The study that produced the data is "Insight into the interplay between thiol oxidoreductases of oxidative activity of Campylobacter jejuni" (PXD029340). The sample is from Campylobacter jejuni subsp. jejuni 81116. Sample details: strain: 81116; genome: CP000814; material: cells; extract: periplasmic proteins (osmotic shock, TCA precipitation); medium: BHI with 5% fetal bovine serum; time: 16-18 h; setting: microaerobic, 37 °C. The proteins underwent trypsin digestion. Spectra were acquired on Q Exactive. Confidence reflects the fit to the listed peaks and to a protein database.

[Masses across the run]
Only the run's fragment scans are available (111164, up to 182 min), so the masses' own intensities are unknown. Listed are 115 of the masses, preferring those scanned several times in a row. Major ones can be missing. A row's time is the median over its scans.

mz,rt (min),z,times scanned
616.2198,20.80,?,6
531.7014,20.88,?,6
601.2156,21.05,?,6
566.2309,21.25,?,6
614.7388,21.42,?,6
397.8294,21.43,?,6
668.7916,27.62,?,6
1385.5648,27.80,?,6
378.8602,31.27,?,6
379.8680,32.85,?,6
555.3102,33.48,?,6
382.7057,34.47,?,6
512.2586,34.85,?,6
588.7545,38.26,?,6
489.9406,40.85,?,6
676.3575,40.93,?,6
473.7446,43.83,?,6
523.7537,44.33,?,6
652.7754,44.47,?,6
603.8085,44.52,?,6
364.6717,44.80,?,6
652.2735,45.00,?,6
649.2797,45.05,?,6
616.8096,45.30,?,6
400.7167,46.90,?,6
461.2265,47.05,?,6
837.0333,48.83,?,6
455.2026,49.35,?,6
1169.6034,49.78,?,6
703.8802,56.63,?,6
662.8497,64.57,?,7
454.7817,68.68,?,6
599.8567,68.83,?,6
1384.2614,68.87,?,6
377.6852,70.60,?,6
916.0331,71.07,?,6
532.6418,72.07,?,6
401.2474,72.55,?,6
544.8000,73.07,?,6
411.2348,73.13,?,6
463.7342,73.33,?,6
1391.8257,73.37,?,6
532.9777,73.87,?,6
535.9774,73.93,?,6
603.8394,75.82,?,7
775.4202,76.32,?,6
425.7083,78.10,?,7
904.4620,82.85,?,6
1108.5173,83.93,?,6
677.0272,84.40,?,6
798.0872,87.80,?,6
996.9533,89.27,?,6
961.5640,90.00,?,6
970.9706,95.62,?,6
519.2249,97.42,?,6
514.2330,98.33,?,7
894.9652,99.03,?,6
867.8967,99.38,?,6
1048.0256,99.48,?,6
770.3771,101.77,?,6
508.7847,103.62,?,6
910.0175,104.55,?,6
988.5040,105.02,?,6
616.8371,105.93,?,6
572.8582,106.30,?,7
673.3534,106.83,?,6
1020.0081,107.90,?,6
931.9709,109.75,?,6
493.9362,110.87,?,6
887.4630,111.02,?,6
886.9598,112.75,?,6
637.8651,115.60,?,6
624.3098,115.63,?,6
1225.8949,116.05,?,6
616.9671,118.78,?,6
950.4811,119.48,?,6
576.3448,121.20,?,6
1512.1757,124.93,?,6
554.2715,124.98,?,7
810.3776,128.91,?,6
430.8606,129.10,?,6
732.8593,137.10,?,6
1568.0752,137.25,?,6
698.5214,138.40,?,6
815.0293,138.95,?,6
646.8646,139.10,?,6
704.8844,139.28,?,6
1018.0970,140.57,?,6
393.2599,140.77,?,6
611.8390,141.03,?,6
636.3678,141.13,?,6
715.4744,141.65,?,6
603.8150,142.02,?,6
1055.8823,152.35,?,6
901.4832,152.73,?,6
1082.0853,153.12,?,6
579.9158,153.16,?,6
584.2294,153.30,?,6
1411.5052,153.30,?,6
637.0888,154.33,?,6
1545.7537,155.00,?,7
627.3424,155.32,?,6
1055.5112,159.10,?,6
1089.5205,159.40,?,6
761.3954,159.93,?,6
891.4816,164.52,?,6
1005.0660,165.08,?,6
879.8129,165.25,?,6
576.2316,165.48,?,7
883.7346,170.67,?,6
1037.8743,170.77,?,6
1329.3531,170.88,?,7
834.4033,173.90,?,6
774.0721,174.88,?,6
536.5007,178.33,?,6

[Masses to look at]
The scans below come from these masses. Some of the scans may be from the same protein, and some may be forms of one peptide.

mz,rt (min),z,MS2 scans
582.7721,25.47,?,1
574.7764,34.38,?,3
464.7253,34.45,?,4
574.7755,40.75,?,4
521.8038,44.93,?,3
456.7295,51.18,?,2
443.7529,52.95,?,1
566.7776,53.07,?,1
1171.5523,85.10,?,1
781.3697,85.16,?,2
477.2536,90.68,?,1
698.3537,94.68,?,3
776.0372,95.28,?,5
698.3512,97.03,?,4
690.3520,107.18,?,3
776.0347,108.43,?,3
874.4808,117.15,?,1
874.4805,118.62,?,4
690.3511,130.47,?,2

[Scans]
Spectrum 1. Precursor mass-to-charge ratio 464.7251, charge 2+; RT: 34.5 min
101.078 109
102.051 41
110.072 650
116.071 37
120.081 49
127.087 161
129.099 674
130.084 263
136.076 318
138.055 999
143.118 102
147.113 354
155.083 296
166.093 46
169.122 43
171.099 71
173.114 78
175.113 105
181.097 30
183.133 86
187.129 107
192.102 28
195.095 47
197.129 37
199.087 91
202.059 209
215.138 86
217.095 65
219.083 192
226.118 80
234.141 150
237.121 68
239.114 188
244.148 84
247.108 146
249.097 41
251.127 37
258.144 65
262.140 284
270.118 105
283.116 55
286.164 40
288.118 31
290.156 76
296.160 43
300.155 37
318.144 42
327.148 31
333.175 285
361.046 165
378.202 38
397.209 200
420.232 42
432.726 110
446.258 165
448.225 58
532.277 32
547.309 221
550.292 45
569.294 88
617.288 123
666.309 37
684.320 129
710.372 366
What each peak is: 147.113 [y1], 262.140 [y2], 333.175 [y3], 446.258 [y4], 547.309 [y5], 710.372 [y6], 130.084 [y1-NH3], 318.144 [b3-CH4SO], 532.277 [b5-CH4SO], 432.726 [precursor-CH4SO(2+)], 300.155 [internal-LAD], 378.202 [internal-YTL], 136.076 [immonium Y]
Leading candidate: AM[Oxidation]YTLADK - almost certain
Protein: Aspartate ammonia-lyase (aspA, A0A5T2CP69)

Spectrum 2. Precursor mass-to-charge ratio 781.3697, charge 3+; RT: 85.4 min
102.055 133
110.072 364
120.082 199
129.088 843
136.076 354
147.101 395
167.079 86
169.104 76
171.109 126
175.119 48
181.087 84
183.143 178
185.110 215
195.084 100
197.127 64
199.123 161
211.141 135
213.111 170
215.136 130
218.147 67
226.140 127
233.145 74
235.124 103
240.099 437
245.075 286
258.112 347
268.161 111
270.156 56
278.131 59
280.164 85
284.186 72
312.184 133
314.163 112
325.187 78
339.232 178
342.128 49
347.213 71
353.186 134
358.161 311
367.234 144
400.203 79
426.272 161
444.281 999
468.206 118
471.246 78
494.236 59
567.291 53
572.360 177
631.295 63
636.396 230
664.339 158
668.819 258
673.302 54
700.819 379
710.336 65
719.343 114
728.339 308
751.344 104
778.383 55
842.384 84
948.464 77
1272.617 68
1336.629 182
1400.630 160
What each peak is: 218.147 [y2], 494.236 [y4], 631.295 [y5], 842.384 [y7], 1400.630 [y12], 700.819 [y12(2+)], 751.344 [y13(2+)], 258.112 [b2], 728.339 [b6], 567.291 [y5-CH4SO], 664.339 [y6-CH4SO], 778.383 [y7-CH4SO], 1336.629 [y12-CH4SO], 668.819 [y12-CH4SO(2+)], 719.343 [y13-CH4SO(2+)], 240.099 [b2-H2O], 353.186 [b3-H2O], 468.206 [b4-H2O], 710.336 [b6-H2O], 102.055 [a1], 325.187 [internal-LNP], 358.161 [internal-IDE], 471.246 [internal-IDEI], 673.302 [internal-PSNM[Oxidation]LN], 110.072 [immonium H]
Leading candidate: EQIDEILTPSNM[Oxidation]LNPHM[Oxidation]EAK - highly likely
Protein: Aspartate ammonia-lyase (aspA, A0A5T2CP69)

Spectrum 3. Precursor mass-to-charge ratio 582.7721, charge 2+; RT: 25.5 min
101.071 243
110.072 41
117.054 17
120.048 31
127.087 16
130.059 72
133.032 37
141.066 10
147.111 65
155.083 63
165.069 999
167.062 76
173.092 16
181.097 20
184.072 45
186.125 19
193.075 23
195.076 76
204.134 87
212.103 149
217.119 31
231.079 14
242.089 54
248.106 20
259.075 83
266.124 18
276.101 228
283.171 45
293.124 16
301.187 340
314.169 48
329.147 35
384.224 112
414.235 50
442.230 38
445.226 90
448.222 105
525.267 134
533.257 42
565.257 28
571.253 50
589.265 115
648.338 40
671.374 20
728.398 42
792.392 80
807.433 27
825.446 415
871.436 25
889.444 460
What each peak is: 147.111 [y1], 204.134 [y2], 301.187 [y3], 448.222 [y4], 648.338 [y6], 792.392 [y8], 889.444 [y9], 445.226 [y9(2+)], 276.101 [b2], 186.125 [y2-H2O], 384.224 [y4-CH4SO], 671.374 [y7-CH4SO], 728.398 [y8-CH4SO], 825.446 [y9-CH4SO], 871.436 [y9-H2O], 212.103 [b2-CH4SO], 259.075 [b2-NH3], 120.048 [a1], 248.106 [a2], 329.147 [internal-PGSS], 442.230 [internal-PGSSI], 589.265 [internal-PGSSIM[Oxidation]], 101.071 [immonium Q]
Leading candidate: M[Oxidation]QPGSSIM[Oxidation]PGK - almost certain
Protein: Aspartate ammonia-lyase (aspA, A0A5T2CP69)

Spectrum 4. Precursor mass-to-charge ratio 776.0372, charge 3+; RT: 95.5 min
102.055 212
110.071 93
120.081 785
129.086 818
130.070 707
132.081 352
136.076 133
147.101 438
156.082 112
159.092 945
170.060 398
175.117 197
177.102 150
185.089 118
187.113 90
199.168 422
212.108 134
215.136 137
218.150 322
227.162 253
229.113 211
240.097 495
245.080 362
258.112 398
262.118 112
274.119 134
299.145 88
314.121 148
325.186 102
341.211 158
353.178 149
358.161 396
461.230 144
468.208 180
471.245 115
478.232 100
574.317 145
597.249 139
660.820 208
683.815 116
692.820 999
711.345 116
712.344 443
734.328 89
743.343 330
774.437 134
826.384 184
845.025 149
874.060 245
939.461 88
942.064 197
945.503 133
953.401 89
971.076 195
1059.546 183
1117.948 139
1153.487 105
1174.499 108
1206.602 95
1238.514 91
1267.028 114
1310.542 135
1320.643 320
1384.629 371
Against scan 2, the neutral mass is about 16.00 Da lighter. The peaks in common include scan 2's b2 and y2. Shifted by that mass, divided by the ion's charge: that scan's y4 to 478.232, y7 to 826.384, y12 to 1384.629, y12(2+) to 692.820, y13(2+) to 743.343.
What each peak is: 218.150 [y2], 478.232 [y4], 712.344 [y6], 826.384 [y7], 939.461 [y8], 1384.629 [y12], 692.820 [y12(2+)], 743.343 [y13(2+)], 258.112 [b2], 299.145 [y5-H2O(2+)], 461.230 [y8-H2O(2+)], 660.820 [y12-CH4SO(2+)], 683.815 [y12-H2O(2+)], 711.345 [y13-CH4SO(2+)], 240.097 [b2-H2O], 353.178 [b3-H2O], 468.208 [b4-H2O], 597.249 [b5-H2O], 102.055 [a1], 325.186 [internal-LNP], 358.161 [internal-IDE], 471.245 [internal-IDEI], 110.071 [immonium H]
Leading candidate: EQIDEILTPSNM[Oxidation]LNPHMEAK - highly likely
Protein: Aspartate ammonia-lyase (aspA, A0A5T2CP69)

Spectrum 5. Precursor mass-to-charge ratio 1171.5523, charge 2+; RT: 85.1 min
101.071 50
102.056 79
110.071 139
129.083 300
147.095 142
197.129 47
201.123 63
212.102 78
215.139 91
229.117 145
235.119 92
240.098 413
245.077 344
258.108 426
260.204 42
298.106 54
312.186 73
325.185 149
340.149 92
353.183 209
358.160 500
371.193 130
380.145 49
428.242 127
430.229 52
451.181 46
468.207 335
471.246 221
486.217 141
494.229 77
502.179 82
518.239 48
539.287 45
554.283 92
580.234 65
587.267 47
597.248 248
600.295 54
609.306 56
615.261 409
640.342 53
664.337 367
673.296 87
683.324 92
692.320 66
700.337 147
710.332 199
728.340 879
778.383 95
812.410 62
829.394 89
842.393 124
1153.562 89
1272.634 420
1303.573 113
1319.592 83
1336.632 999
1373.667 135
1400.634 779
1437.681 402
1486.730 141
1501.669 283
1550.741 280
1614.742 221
The same neutral mass as scan 2, in a different charge state and at about the same time. Recurring here: scan 2's b2, b6, y4, y7 and y12.
What each peak is: 494.229 [y4], 842.393 [y7], 1303.573 [y11], 1400.634 [y12], 1501.669 [y13], 258.108 [b2], 371.193 [b3], 486.217 [b4], 615.261 [b5], 728.340 [b6], 1614.742 [b14], 201.123 [y2-NH3], 430.229 [y4-CH4SO], 664.337 [y6-CH4SO], 778.383 [y7-CH4SO], 1336.632 [y12-CH4SO], 1437.681 [y13-CH4SO], 240.098 [b2-H2O], 353.183 [b3-H2O], 468.207 [b4-H2O], 597.248 [b5-H2O], 710.332 [b6-H2O], 102.056 [a1], 587.267 [a5], 197.129 [internal-LT-H2O], 212.102 [internal-NP], 215.139 [internal-LT], 229.117 [internal-ID], 235.119 [internal-PH], 245.077 [internal-DE], 325.185 [internal-LNP], 340.149 [internal-IDE-H2O], 358.160 [internal-IDE], 471.246 [internal-IDEI], 673.296 [internal-PSNM[Oxidation]LN], 101.071 [immonium Q], 110.071 [immonium H]
Leading candidate: EQIDEILTPSNM[Oxidation]LNPHM[Oxidation]EAK - almost certain
Protein: Aspartate ammonia-lyase (aspA, A0A5T2CP69)

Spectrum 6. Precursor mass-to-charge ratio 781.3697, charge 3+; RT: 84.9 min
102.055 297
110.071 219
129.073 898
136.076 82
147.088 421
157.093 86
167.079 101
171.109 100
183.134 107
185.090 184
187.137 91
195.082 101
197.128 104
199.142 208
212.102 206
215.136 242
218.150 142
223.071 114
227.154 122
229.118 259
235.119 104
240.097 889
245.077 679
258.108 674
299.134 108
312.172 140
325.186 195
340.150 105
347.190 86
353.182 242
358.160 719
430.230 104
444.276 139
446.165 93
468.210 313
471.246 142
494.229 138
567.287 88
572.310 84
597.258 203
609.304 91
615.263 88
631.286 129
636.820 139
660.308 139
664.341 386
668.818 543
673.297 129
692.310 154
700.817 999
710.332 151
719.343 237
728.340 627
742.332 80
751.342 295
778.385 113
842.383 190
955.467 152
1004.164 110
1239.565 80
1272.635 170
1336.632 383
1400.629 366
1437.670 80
The same precursor as scan 2. Shared peaks include scan 2's b6, y2, y4, y5, y7, y12, y12(2+) and y13(2+).
What each peak is: 218.150 [y2], 347.190 [y3], 494.229 [y4], 631.286 [y5], 842.383 [y7], 955.467 [y8], 1400.629 [y12], 700.817 [y12(2+)], 751.342 [y13(2+)], 258.108 [b2], 615.263 [b5], 728.340 [b6], 430.230 [y4-CH4SO], 567.287 [y5-CH4SO], 664.341 [y6-CH4SO], 778.385 [y7-CH4SO], 1336.632 [y12-CH4SO], 668.818 [y12-CH4SO(2+)], 692.310 [y12-NH3(2+)], 1437.670 [y13-CH4SO], 719.343 [y13-CH4SO(2+)], 742.332 [y13-H2O(2+)], 240.097 [b2-H2O], 353.182 [b3-H2O], 468.210 [b4-H2O], 710.332 [b6-H2O], 102.055 [a1], 185.090 [internal-PS], 212.102 [internal-NP], 229.118 [internal-ID], 235.119 [internal-PH], 245.077 [internal-DE], 299.134 [internal-PSN], 325.186 [internal-LNP], 340.150 [internal-IDE-H2O], 358.160 [internal-IDE], 471.246 [internal-IDEI], 673.297 [internal-PSNM[Oxidation]LN], 110.071 [immonium H]
Leading candidate: EQIDEILTPSNM[Oxidation]LNPHM[Oxidation]EAK - almost certain
Protein: Aspartate ammonia-lyase (aspA, A0A5T2CP69)

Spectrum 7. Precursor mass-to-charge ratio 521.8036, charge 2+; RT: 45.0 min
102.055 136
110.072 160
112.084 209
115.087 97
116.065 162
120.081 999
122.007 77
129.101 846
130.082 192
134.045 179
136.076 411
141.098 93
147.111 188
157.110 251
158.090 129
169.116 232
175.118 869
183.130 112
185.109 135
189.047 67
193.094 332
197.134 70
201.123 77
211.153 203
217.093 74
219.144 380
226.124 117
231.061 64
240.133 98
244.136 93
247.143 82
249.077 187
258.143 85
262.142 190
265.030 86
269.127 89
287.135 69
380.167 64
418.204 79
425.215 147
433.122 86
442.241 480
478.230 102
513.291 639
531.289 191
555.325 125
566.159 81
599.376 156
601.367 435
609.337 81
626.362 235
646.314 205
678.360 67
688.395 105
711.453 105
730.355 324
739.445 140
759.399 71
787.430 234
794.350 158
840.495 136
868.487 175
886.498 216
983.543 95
What each peak is: 175.118 [y1], 601.367 [y5], 787.430 [y7], 886.498 [y8], 442.241 [b4], 555.325 [b5], 626.362 [b6], 739.445 [b7], 868.487 [b8], 157.110 [y1-H2O], 158.090 [y1-NH3], 287.135 [y2-NH3], 425.215 [b4-NH3], 609.337 [b6-NH3], 711.453 [a7], 840.495 [a8], 513.291 [precursor-NH3(2+)], 102.055 [immonium E]
Leading candidate: RVADIALER - almost certain
Protein: Aspartate ammonia-lyase (aspA, A0A5T2CP69)

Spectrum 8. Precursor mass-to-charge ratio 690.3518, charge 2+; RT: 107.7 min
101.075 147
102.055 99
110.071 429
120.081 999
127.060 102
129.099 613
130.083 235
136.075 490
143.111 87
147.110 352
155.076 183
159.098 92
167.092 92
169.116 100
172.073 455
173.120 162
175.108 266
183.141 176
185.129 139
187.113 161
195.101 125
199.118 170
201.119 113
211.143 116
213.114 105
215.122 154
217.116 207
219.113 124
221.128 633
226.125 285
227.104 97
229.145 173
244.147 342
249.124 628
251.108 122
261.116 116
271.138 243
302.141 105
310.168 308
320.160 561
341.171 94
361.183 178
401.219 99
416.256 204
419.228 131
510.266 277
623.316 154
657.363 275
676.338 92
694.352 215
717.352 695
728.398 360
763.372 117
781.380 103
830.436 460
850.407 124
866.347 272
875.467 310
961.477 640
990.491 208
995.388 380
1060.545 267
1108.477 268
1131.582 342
What each peak is: 416.256 [y3], 717.352 [y6], 830.436 [y7], 961.477 [y8], 1060.545 [y9], 1131.582 [y10], 249.124 [b2], 320.160 [b3], 419.228 [b4], 401.219 [b4-H2O], 221.128 [a2], 102.055 [immonium E], 120.081 [immonium F]
Leading candidate: TFAVMIGEDIQR - almost certain
Protein: Aspartate ammonia-lyase (aspA, A0A5T2CP69)

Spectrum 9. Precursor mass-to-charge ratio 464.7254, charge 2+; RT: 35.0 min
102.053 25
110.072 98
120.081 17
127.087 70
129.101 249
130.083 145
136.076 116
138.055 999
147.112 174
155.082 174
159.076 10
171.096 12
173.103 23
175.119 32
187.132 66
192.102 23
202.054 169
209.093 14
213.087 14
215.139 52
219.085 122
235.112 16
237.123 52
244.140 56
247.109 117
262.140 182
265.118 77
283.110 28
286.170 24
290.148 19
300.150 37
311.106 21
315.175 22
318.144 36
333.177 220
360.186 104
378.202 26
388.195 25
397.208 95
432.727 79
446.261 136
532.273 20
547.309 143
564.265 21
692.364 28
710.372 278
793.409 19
The same precursor as scan 1. Shared peaks include scan 1's y1, y2, y3, y4, y5 and y6.
What each peak is: 147.112 [y1], 262.140 [y2], 333.177 [y3], 446.261 [y4], 547.309 [y5], 710.372 [y6], 129.101 [y1-H2O], 692.364 [y6-H2O], 793.409 [y7-CH4SO], 155.082 [b2-CH4SO], 318.144 [b3-CH4SO], 532.273 [b5-CH4SO], 432.727 [precursor-CH4SO(2+)], 378.202 [internal-YTL], 136.076 [immonium Y]
Leading candidate: AM[Oxidation]YTLADK - almost certain
Protein: Aspartate ammonia-lyase (aspA, A0A5T2CP69)

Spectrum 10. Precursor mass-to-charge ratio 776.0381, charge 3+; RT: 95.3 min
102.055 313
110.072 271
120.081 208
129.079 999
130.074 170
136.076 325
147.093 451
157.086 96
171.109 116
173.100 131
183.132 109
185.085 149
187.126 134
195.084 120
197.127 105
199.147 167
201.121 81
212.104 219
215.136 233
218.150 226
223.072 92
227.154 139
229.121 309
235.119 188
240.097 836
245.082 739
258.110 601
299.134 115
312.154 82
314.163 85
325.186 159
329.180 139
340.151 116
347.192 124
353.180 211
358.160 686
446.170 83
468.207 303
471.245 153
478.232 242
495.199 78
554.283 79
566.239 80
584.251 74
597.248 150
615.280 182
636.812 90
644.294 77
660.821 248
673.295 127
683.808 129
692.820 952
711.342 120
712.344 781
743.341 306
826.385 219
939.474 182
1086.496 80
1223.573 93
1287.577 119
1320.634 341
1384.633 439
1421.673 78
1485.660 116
Same precursor as scan 4 and at about the same time. The peaks in common include scan 4's y2, y4, y6, y7, y8, y12, y12(2+) and y13(2+).
What each peak is: 218.150 [y2], 347.192 [y3], 478.232 [y4], 712.344 [y6], 826.385 [y7], 939.474 [y8], 1086.496 [y9], 1287.577 [y11], 644.294 [y11(2+)], 1384.633 [y12], 692.820 [y12(2+)], 1485.660 [y13], 743.341 [y13(2+)], 258.110 [b2], 201.121 [y2-NH3], 329.180 [y3-H2O], 1320.634 [y12-CH4SO], 660.821 [y12-CH4SO(2+)], 683.808 [y12-H2O(2+)], 1421.673 [y13-CH4SO], 711.342 [y13-CH4SO(2+)], 240.097 [b2-H2O], 353.180 [b3-H2O], 468.207 [b4-H2O], 597.248 [b5-H2O], 1223.573 [b11-NH3], 102.055 [a1], 212.104 [internal-NP], 235.119 [internal-PH], 299.134 [internal-PSN], 325.186 [internal-LNP], 340.151 [internal-IDE-H2O], 358.160 [internal-IDE], 446.170 [internal-PSNM[Oxidation]], 471.245 [internal-IDEI], 495.199 [internal-PHME], 566.239 [internal-PHMEA], 673.295 [internal-PSNM[Oxidation]LN], 110.072 [immonium H]
Leading candidate: EQIDEILTPSNM[Oxidation]LNPHMEAK - almost certain
Protein: Aspartate ammonia-lyase (aspA, A0A5T2CP69)

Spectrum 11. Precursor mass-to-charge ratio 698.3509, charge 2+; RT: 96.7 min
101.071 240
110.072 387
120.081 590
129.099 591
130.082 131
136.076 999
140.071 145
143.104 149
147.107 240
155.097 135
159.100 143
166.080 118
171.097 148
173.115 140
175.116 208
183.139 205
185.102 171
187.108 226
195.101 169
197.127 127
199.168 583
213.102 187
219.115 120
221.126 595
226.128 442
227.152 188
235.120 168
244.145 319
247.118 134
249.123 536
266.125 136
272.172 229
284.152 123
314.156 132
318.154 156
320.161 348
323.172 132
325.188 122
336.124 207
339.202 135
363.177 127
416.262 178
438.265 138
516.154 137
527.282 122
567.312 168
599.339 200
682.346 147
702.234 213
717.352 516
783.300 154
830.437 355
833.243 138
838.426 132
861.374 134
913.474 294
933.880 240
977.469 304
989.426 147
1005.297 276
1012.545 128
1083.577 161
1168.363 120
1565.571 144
Against scan 8, the neutral mass is about 16.00 Da heavier. The peaks in common include scan 8's b2, b3, y3, y6 and y7. Shifted by that mass: that scan's y8 to 977.469.
What each peak is: 175.116 [y1], 416.262 [y3], 717.352 [y6], 830.437 [y7], 977.469 [y8], 249.123 [b2], 320.161 [b3], 913.474 [y8-CH4SO], 1012.545 [y9-CH4SO], 1083.577 [y10-CH4SO], 221.126 [a2], 101.071 [immonium Q], 120.081 [immonium F]
Leading candidate: TFAVM[Oxidation]IGEDIQR - almost certain
Protein: Aspartate ammonia-lyase (aspA, A0A5T2CP69)

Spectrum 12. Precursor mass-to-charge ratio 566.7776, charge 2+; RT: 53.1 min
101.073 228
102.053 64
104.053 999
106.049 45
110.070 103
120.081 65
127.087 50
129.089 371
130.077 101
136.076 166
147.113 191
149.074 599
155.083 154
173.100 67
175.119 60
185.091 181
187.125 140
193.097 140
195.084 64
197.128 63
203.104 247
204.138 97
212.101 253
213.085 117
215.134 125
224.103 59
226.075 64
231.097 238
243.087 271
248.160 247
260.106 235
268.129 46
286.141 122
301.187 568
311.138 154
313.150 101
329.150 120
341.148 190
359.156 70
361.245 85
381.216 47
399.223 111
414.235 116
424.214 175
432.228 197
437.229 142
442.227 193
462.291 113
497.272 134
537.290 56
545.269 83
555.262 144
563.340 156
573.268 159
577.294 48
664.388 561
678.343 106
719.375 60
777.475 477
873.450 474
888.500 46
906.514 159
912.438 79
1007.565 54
What each peak is: 147.113 [y1], 301.187 [y3], 432.228 [y4], 719.375 [y7], 873.450 [y9], 437.229 [y9(2+)], 260.106 [b2], 442.227 [internal-PGSSI], 573.268 [internal-PGSSIM], 104.053 [immonium M]
Leading candidate: MQPGSSIMPGK - almost certain
Protein: Aspartate ammonia-lyase (aspA, A0A5T2CP69)

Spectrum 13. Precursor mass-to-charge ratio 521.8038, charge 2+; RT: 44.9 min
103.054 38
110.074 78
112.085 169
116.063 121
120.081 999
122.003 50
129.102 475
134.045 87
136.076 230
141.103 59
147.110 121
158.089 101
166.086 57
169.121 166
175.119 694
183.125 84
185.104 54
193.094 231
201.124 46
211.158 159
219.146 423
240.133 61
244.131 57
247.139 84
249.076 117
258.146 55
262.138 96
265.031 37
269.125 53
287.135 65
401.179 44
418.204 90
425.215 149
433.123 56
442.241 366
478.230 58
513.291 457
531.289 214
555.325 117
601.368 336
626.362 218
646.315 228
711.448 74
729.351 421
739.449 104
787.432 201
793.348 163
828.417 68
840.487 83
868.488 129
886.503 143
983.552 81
Same precursor as scan 7 and at about the same time. Shared peaks include that scan's b5, b6, b7, b8, y1, y5, y7 and y8.
What each peak is: 175.119 [y1], 601.368 [y5], 787.432 [y7], 886.503 [y8], 442.241 [b4], 555.325 [b5], 626.362 [b6], 739.449 [b7], 868.488 [b8], 287.135 [y2-NH3], 425.215 [b4-NH3], 711.448 [a7], 513.291 [precursor-NH3(2+)], 112.085 [immonium R-NH3]
Leading candidate: RVADIALER - almost certain
Protein: Aspartate ammonia-lyase (aspA, A0A5T2CP69)

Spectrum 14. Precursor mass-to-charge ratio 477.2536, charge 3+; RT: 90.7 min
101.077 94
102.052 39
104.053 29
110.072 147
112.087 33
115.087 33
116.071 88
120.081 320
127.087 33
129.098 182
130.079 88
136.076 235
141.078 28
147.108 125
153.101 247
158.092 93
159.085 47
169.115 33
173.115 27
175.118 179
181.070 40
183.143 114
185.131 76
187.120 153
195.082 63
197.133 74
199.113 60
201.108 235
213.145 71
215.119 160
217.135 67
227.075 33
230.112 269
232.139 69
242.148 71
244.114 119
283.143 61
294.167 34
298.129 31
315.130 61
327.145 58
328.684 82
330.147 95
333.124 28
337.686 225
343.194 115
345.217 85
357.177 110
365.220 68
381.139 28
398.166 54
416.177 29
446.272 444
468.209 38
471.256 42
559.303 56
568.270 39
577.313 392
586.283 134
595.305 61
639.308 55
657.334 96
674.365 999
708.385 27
What each peak is: 175.118 [y1], 232.139 [y2], 173.115 [y3(2+)], 446.272 [y4], 577.313 [y5], 674.365 [y6], 337.686 [y6(2+)], 230.112 [b2], 343.194 [b3], 471.256 [b4], 586.283 [b5], 158.092 [y1-NH3], 559.303 [y5-H2O], 657.334 [y6-NH3], 328.684 [y6-H2O(2+)], 568.270 [b5-H2O], 639.308 [b6-H2O], 242.148 [internal-QL], 315.130 [internal-QDA], 330.147 [internal-PMT], 357.177 [internal-LQD], 104.053 [immonium M], 112.087 [immonium R-NH3]
Leading candidate: TQLQDAVPMTLGR - almost certain
Protein: Aspartate ammonia-lyase (aspA, A0A5T2CP69)

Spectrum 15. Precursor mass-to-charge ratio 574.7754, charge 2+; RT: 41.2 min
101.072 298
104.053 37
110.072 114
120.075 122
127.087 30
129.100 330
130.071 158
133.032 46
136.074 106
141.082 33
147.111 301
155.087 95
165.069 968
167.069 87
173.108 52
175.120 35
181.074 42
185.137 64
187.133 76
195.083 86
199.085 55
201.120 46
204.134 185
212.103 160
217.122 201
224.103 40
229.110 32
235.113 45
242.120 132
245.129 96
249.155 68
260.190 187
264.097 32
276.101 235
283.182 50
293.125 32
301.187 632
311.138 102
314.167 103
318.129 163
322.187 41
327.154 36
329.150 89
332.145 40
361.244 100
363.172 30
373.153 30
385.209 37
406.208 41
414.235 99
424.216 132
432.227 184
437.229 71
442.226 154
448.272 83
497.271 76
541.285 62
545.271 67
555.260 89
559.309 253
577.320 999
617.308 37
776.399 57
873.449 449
Against scan 3, this peptide measures about 15.99 Da lighter. Recurring here: that scan's b2, y1, y2 and y3. Shifted by that mass, divided by the ion's charge: scan 3's y4 to 432.227, y8 to 776.399, y9 to 873.449, y9(2+) to 437.229.
What each peak is: 147.111 [y1], 204.134 [y2], 301.187 [y3], 432.227 [y4], 776.399 [y8], 873.449 [y9], 437.229 [y9(2+)], 276.101 [b2], 373.153 [b3], 212.103 [b2-CH4SO], 101.072 [immonium Q], 104.053 [immonium M]
Leading candidate: M[Oxidation]QPGSSIMPGK - almost certain
Protein: Aspartate ammonia-lyase (aspA, A0A5T2CP69)

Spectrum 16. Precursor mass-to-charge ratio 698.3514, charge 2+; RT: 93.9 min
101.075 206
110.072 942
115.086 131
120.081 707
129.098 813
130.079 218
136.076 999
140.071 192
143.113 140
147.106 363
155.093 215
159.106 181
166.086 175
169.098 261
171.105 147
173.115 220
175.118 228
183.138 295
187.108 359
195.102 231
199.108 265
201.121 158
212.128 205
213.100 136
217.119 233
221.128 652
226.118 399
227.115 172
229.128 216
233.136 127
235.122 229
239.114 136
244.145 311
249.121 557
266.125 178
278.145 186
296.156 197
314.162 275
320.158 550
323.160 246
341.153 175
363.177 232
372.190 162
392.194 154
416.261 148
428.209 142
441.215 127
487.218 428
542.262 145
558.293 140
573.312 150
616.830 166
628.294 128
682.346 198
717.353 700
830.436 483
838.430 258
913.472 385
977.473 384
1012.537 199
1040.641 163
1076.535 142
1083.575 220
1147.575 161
Same precursor as scan 11, but 3 min earlier. Shared peaks include scan 11's b2, b3, y1, y3, y6, y7 and y8.
What each peak is: 175.118 [y1], 416.261 [y3], 717.353 [y6], 830.436 [y7], 977.473 [y8], 1076.535 [y9], 1147.575 [y10], 249.121 [b2], 320.158 [b3], 913.472 [y8-CH4SO], 1012.537 [y9-CH4SO], 1083.575 [y10-CH4SO], 221.128 [a2], 120.081 [immonium F]
Leading candidate: TFAVM[Oxidation]IGEDIQR - almost certain
Protein: Aspartate ammonia-lyase (aspA, A0A5T2CP69)

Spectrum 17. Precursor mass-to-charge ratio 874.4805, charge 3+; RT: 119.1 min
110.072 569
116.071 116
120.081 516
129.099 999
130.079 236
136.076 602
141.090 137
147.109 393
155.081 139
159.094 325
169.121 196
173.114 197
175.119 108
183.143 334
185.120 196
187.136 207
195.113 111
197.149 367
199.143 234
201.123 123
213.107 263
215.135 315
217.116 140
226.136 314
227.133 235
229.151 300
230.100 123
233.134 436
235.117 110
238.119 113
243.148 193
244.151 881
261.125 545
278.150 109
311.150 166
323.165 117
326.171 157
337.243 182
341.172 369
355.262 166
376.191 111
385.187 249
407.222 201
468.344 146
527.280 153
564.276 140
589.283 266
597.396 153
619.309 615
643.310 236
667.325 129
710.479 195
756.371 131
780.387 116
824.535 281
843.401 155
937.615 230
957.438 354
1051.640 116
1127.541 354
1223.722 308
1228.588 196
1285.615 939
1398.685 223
What each peak is: 407.222 [y3], 619.309 [y5], 756.371 [y6], 843.401 [y7], 957.438 [y8], 1127.541 [y10], 564.276 [y10(2+)], 1228.588 [y11], 1285.615 [y12], 643.310 [y12(2+)], 1398.685 [y13], 597.396 [b5], 710.479 [b6], 824.535 [b7], 937.615 [b8], 1051.640 [b10], 1223.722 [b12], 110.072 [immonium H], 136.076 [immonium Y]
Leading candidate: KLILEINLGGTAIGTGINSHPDYPK - almost certain
Protein: Aspartate ammonia-lyase (aspA, A0A5T2CP69)

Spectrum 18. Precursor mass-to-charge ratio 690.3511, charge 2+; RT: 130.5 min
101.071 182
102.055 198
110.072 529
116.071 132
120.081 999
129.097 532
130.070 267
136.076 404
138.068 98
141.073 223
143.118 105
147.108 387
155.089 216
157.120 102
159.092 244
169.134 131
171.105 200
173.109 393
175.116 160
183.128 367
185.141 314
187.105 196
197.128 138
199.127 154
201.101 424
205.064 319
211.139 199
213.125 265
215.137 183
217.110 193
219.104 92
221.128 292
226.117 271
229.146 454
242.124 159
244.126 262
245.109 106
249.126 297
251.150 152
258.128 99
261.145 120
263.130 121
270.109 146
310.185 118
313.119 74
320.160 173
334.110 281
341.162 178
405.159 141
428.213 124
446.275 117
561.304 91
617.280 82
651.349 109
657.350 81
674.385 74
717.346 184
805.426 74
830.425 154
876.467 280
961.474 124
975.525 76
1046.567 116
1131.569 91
Same precursor as scan 8, but 23 min later. Recurring here: scan 8's b2, b3, y6, y7, y8 and y10.
What each peak is: 175.116 [y1], 717.346 [y6], 830.425 [y7], 961.474 [y8], 1131.569 [y10], 249.126 [b2], 320.160 [b3], 221.128 [a2], 101.071 [immonium Q], 102.055 [immonium E], 120.081 [immonium F]
Leading candidate: TFAVMIGEDIQR - almost certain
Protein: Aspartate ammonia-lyase (aspA, A0A5T2CP69)
Probably mixed in: M[Oxidation]GEAVAMLDWIK/2 at m/z 690.34, with 205.064 [b2], 446.275 [y3], 674.385 [y5], 975.525 [y8], 1046.567 [y9]

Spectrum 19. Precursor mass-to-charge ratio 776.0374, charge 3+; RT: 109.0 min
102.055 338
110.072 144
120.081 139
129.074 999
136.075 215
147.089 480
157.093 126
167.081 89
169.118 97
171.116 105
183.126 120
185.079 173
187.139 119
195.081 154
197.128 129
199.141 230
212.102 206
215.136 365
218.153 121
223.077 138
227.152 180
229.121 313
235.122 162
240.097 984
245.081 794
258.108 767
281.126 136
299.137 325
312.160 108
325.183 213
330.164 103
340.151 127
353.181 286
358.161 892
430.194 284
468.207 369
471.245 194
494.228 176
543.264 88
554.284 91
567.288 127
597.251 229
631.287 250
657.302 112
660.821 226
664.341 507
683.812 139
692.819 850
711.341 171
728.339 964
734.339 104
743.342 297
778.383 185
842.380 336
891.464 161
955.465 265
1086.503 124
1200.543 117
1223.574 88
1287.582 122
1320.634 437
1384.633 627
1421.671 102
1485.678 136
Same precursor as scan 4, but 13 min later. A modification may sit on another residue here, which would move the fragments between the two sites. Shared peaks include scan 4's b2, y2, y12, y12(2+) and y13(2+).
What each peak is: 218.153 [y2], 494.228 [y4], 631.287 [y5], 842.380 [y7], 955.465 [y8], 1086.503 [y9], 1200.543 [y10], 1287.582 [y11], 1384.633 [y12], 692.819 [y12(2+)], 1485.678 [y13], 743.342 [y13(2+)], 258.108 [b2], 728.339 [b6], 330.164 [y3-NH3], 567.288 [y5-CH4SO], 664.341 [y6-CH4SO], 778.383 [y7-CH4SO], 891.464 [y8-CH4SO], 1320.634 [y12-CH4SO], 660.821 [y12-CH4SO(2+)], 683.812 [y12-H2O(2+)], 711.341 [y13-CH4SO(2+)], 734.339 [y13-H2O(2+)], 240.097 [b2-H2O], 353.181 [b3-H2O], 468.207 [b4-H2O], 597.251 [b5-H2O], 1223.574 [b11-NH3], 102.055 [a1], 197.128 [internal-LT-H2O], 212.102 [internal-NP], 215.136 [internal-LT], 281.126 [internal-PSN-H2O], 299.137 [internal-PSN], 340.151 [internal-IDE-H2O], 358.161 [internal-IDE], 471.245 [internal-IDEI], 657.302 [internal-PSNMLN], 110.072 [immonium H]
Leading candidate: EQIDEILTPSNMLNPHM[Oxidation]EAK - almost certain
Protein: Aspartate ammonia-lyase (aspA, A0A5T2CP69)

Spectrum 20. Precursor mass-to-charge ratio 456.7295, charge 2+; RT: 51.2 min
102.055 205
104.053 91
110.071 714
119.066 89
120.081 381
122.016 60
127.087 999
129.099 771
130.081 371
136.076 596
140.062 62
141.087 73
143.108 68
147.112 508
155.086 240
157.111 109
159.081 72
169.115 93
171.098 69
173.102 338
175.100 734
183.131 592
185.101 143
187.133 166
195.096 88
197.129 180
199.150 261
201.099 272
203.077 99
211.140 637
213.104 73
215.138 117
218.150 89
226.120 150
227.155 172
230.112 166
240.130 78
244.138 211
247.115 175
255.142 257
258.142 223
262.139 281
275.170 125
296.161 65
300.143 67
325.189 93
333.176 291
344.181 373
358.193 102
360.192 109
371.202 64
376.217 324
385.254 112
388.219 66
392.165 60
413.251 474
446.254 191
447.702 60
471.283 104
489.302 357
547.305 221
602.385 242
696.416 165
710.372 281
Compared with scan 1, this peptide measures about 15.99 Da lighter. Recurring here: scan 1's y1, y2, y3, y4, y5 and y6.
What each peak is: 147.112 [y1], 262.139 [y2], 333.176 [y3], 446.254 [y4], 547.305 [y5], 710.372 [y6], 104.053 [immonium M], 136.076 [immonium Y]
Leading candidate: AMYTLADK - almost certain
Protein: Aspartate ammonia-lyase (aspA, A0A5T2CP69)

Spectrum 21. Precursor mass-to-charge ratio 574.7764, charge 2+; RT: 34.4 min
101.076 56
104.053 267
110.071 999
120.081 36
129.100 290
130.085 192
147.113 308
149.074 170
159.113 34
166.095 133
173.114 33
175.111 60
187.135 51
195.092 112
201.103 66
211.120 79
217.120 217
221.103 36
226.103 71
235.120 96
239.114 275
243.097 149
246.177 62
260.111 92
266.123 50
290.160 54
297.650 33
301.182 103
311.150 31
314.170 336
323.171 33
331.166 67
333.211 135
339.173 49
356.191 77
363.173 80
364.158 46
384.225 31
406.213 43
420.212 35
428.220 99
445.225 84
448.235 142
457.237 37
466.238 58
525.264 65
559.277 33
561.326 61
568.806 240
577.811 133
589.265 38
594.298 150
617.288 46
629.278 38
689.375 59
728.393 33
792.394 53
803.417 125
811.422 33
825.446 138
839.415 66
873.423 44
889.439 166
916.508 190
Against scan 3, the neutral mass is about 15.99 Da lighter. The peaks in common include scan 3's y1, y3, y8, y9 and y9(2+). Moved by the same mass: that scan's b2 to 260.111.
What each peak is: 147.113 [y1], 301.182 [y3], 792.394 [y8], 889.439 [y9], 445.225 [y9(2+)], 260.111 [b2], 130.085 [y1-NH3], 384.225 [y4-CH4SO], 728.393 [y8-CH4SO], 825.446 [y9-CH4SO], 104.053 [immonium M]
Leading candidate: MQPGSSIM[Oxidation]PGK - highly likely
Protein: Aspartate ammonia-lyase (aspA, A0A5T2CP69)

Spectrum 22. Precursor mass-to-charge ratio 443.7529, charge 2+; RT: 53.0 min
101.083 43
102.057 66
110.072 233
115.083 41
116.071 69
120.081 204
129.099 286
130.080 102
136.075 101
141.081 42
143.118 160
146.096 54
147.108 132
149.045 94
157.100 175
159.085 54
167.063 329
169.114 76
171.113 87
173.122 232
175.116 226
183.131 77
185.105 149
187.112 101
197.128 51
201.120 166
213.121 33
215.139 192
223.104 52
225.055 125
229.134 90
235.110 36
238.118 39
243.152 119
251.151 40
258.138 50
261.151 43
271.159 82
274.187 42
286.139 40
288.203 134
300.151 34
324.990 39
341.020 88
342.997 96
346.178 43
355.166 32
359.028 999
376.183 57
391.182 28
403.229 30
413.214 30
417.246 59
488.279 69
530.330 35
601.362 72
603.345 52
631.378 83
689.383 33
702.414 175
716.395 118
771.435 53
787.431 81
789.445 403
Relative to scan 7, this peptide measures about 156.10 Da lighter. The peaks in common include scan 7's y1, y5 and y7. Shifted by that mass: scan 7's b4 to 286.139 (b3 here).
What each peak is: 175.116 [y1], 417.246 [y3], 488.279 [y4], 601.362 [y5], 716.395 [y6], 787.431 [y7], 171.113 [b2], 286.139 [b3], 143.118 [a2]
Leading candidate: VADIALER - highly likely
Protein: Aspartate ammonia-lyase (aspA, A0A5T2CP69)

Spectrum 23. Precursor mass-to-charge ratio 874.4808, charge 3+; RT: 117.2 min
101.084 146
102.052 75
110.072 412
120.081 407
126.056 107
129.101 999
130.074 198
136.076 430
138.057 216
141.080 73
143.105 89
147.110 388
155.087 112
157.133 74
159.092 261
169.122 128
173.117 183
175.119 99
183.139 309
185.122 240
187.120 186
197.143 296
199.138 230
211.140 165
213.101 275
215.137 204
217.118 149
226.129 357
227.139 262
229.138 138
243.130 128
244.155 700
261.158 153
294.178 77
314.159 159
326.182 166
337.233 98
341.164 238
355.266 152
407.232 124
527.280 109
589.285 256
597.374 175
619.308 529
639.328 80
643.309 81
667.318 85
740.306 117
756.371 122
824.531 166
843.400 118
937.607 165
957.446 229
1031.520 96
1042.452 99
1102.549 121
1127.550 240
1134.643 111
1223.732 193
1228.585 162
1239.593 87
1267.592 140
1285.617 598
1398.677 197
The same precursor as scan 17, but 2 min earlier. Recurring here: scan 17's y6, y7, y8, y10, y11, y12, y12(2+) and y13.
What each peak is: 407.232 [y3], 619.308 [y5], 756.371 [y6], 843.400 [y7], 957.446 [y8], 1127.550 [y10], 1228.585 [y11], 1285.617 [y12], 643.309 [y12(2+)], 1398.677 [y13], 355.266 [b3], 824.531 [b7], 937.607 [b8], 1223.732 [b12], 129.101 [y1-H2O], 227.139 [y2-NH3], 1267.592 [y12-H2O], 110.072 [immonium H], 136.076 [immonium Y]
Leading candidate: KLILEINLGGTAIGTGINSHPDYPK - almost certain
Protein: Aspartate ammonia-lyase (aspA, A0A5T2CP69)

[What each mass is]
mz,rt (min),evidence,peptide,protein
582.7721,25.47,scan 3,M[Oxidation]QPGSSIM[Oxidation]PGK,aspA
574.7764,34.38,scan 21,MQPGSSIM[Oxidation]PGK,aspA
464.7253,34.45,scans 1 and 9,AM[Oxidation]YTLADK,aspA
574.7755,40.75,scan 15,M[Oxidation]QPGSSIMPGK,aspA
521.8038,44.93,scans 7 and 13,RVADIALER,aspA
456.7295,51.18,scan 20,AMYTLADK,aspA
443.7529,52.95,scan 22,VADIALER,aspA
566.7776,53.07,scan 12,MQPGSSIMPGK,aspA
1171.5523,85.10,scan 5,EQIDEILTPSNM[Oxidation]LNPHM[Oxidation]EAK,aspA
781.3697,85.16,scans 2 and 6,EQIDEILTPSNM[Oxidation]LNPHM[Oxidation]EAK,aspA
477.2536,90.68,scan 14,TQLQDAVPMTLGR,aspA
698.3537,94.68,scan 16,TFAVM[Oxidation]IGEDIQR,aspA
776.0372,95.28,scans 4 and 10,EQIDEILTPSNM[Oxidation]LNPHMEAK,aspA
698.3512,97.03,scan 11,TFAVM[Oxidation]IGEDIQR,aspA
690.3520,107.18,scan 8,TFAVMIGEDIQR,aspA
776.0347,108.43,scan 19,EQIDEILTPSNMLNPHM[Oxidation]EAK,aspA
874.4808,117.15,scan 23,KLILEINLGGTAIGTGINSHPDYPK,aspA
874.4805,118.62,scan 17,KLILEINLGGTAIGTGINSHPDYPK,aspA
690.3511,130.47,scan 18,TFAVMIGEDIQR,aspA

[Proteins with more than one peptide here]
- Scans 1, 2, 3, 4, 5, 6, 7, 8, 9, 10, 11, 12, 13, 14, 15, 16, 17, 18, 19, 20, 21, 22 and 23: 8 peptides of Aspartate ammonia-lyase (aspA, A0A5T2CP69). These scans cover residues 187-199, 203-214, 220-244, 314-324, 379-386, 434-442 and 448-467 of its 468 residues.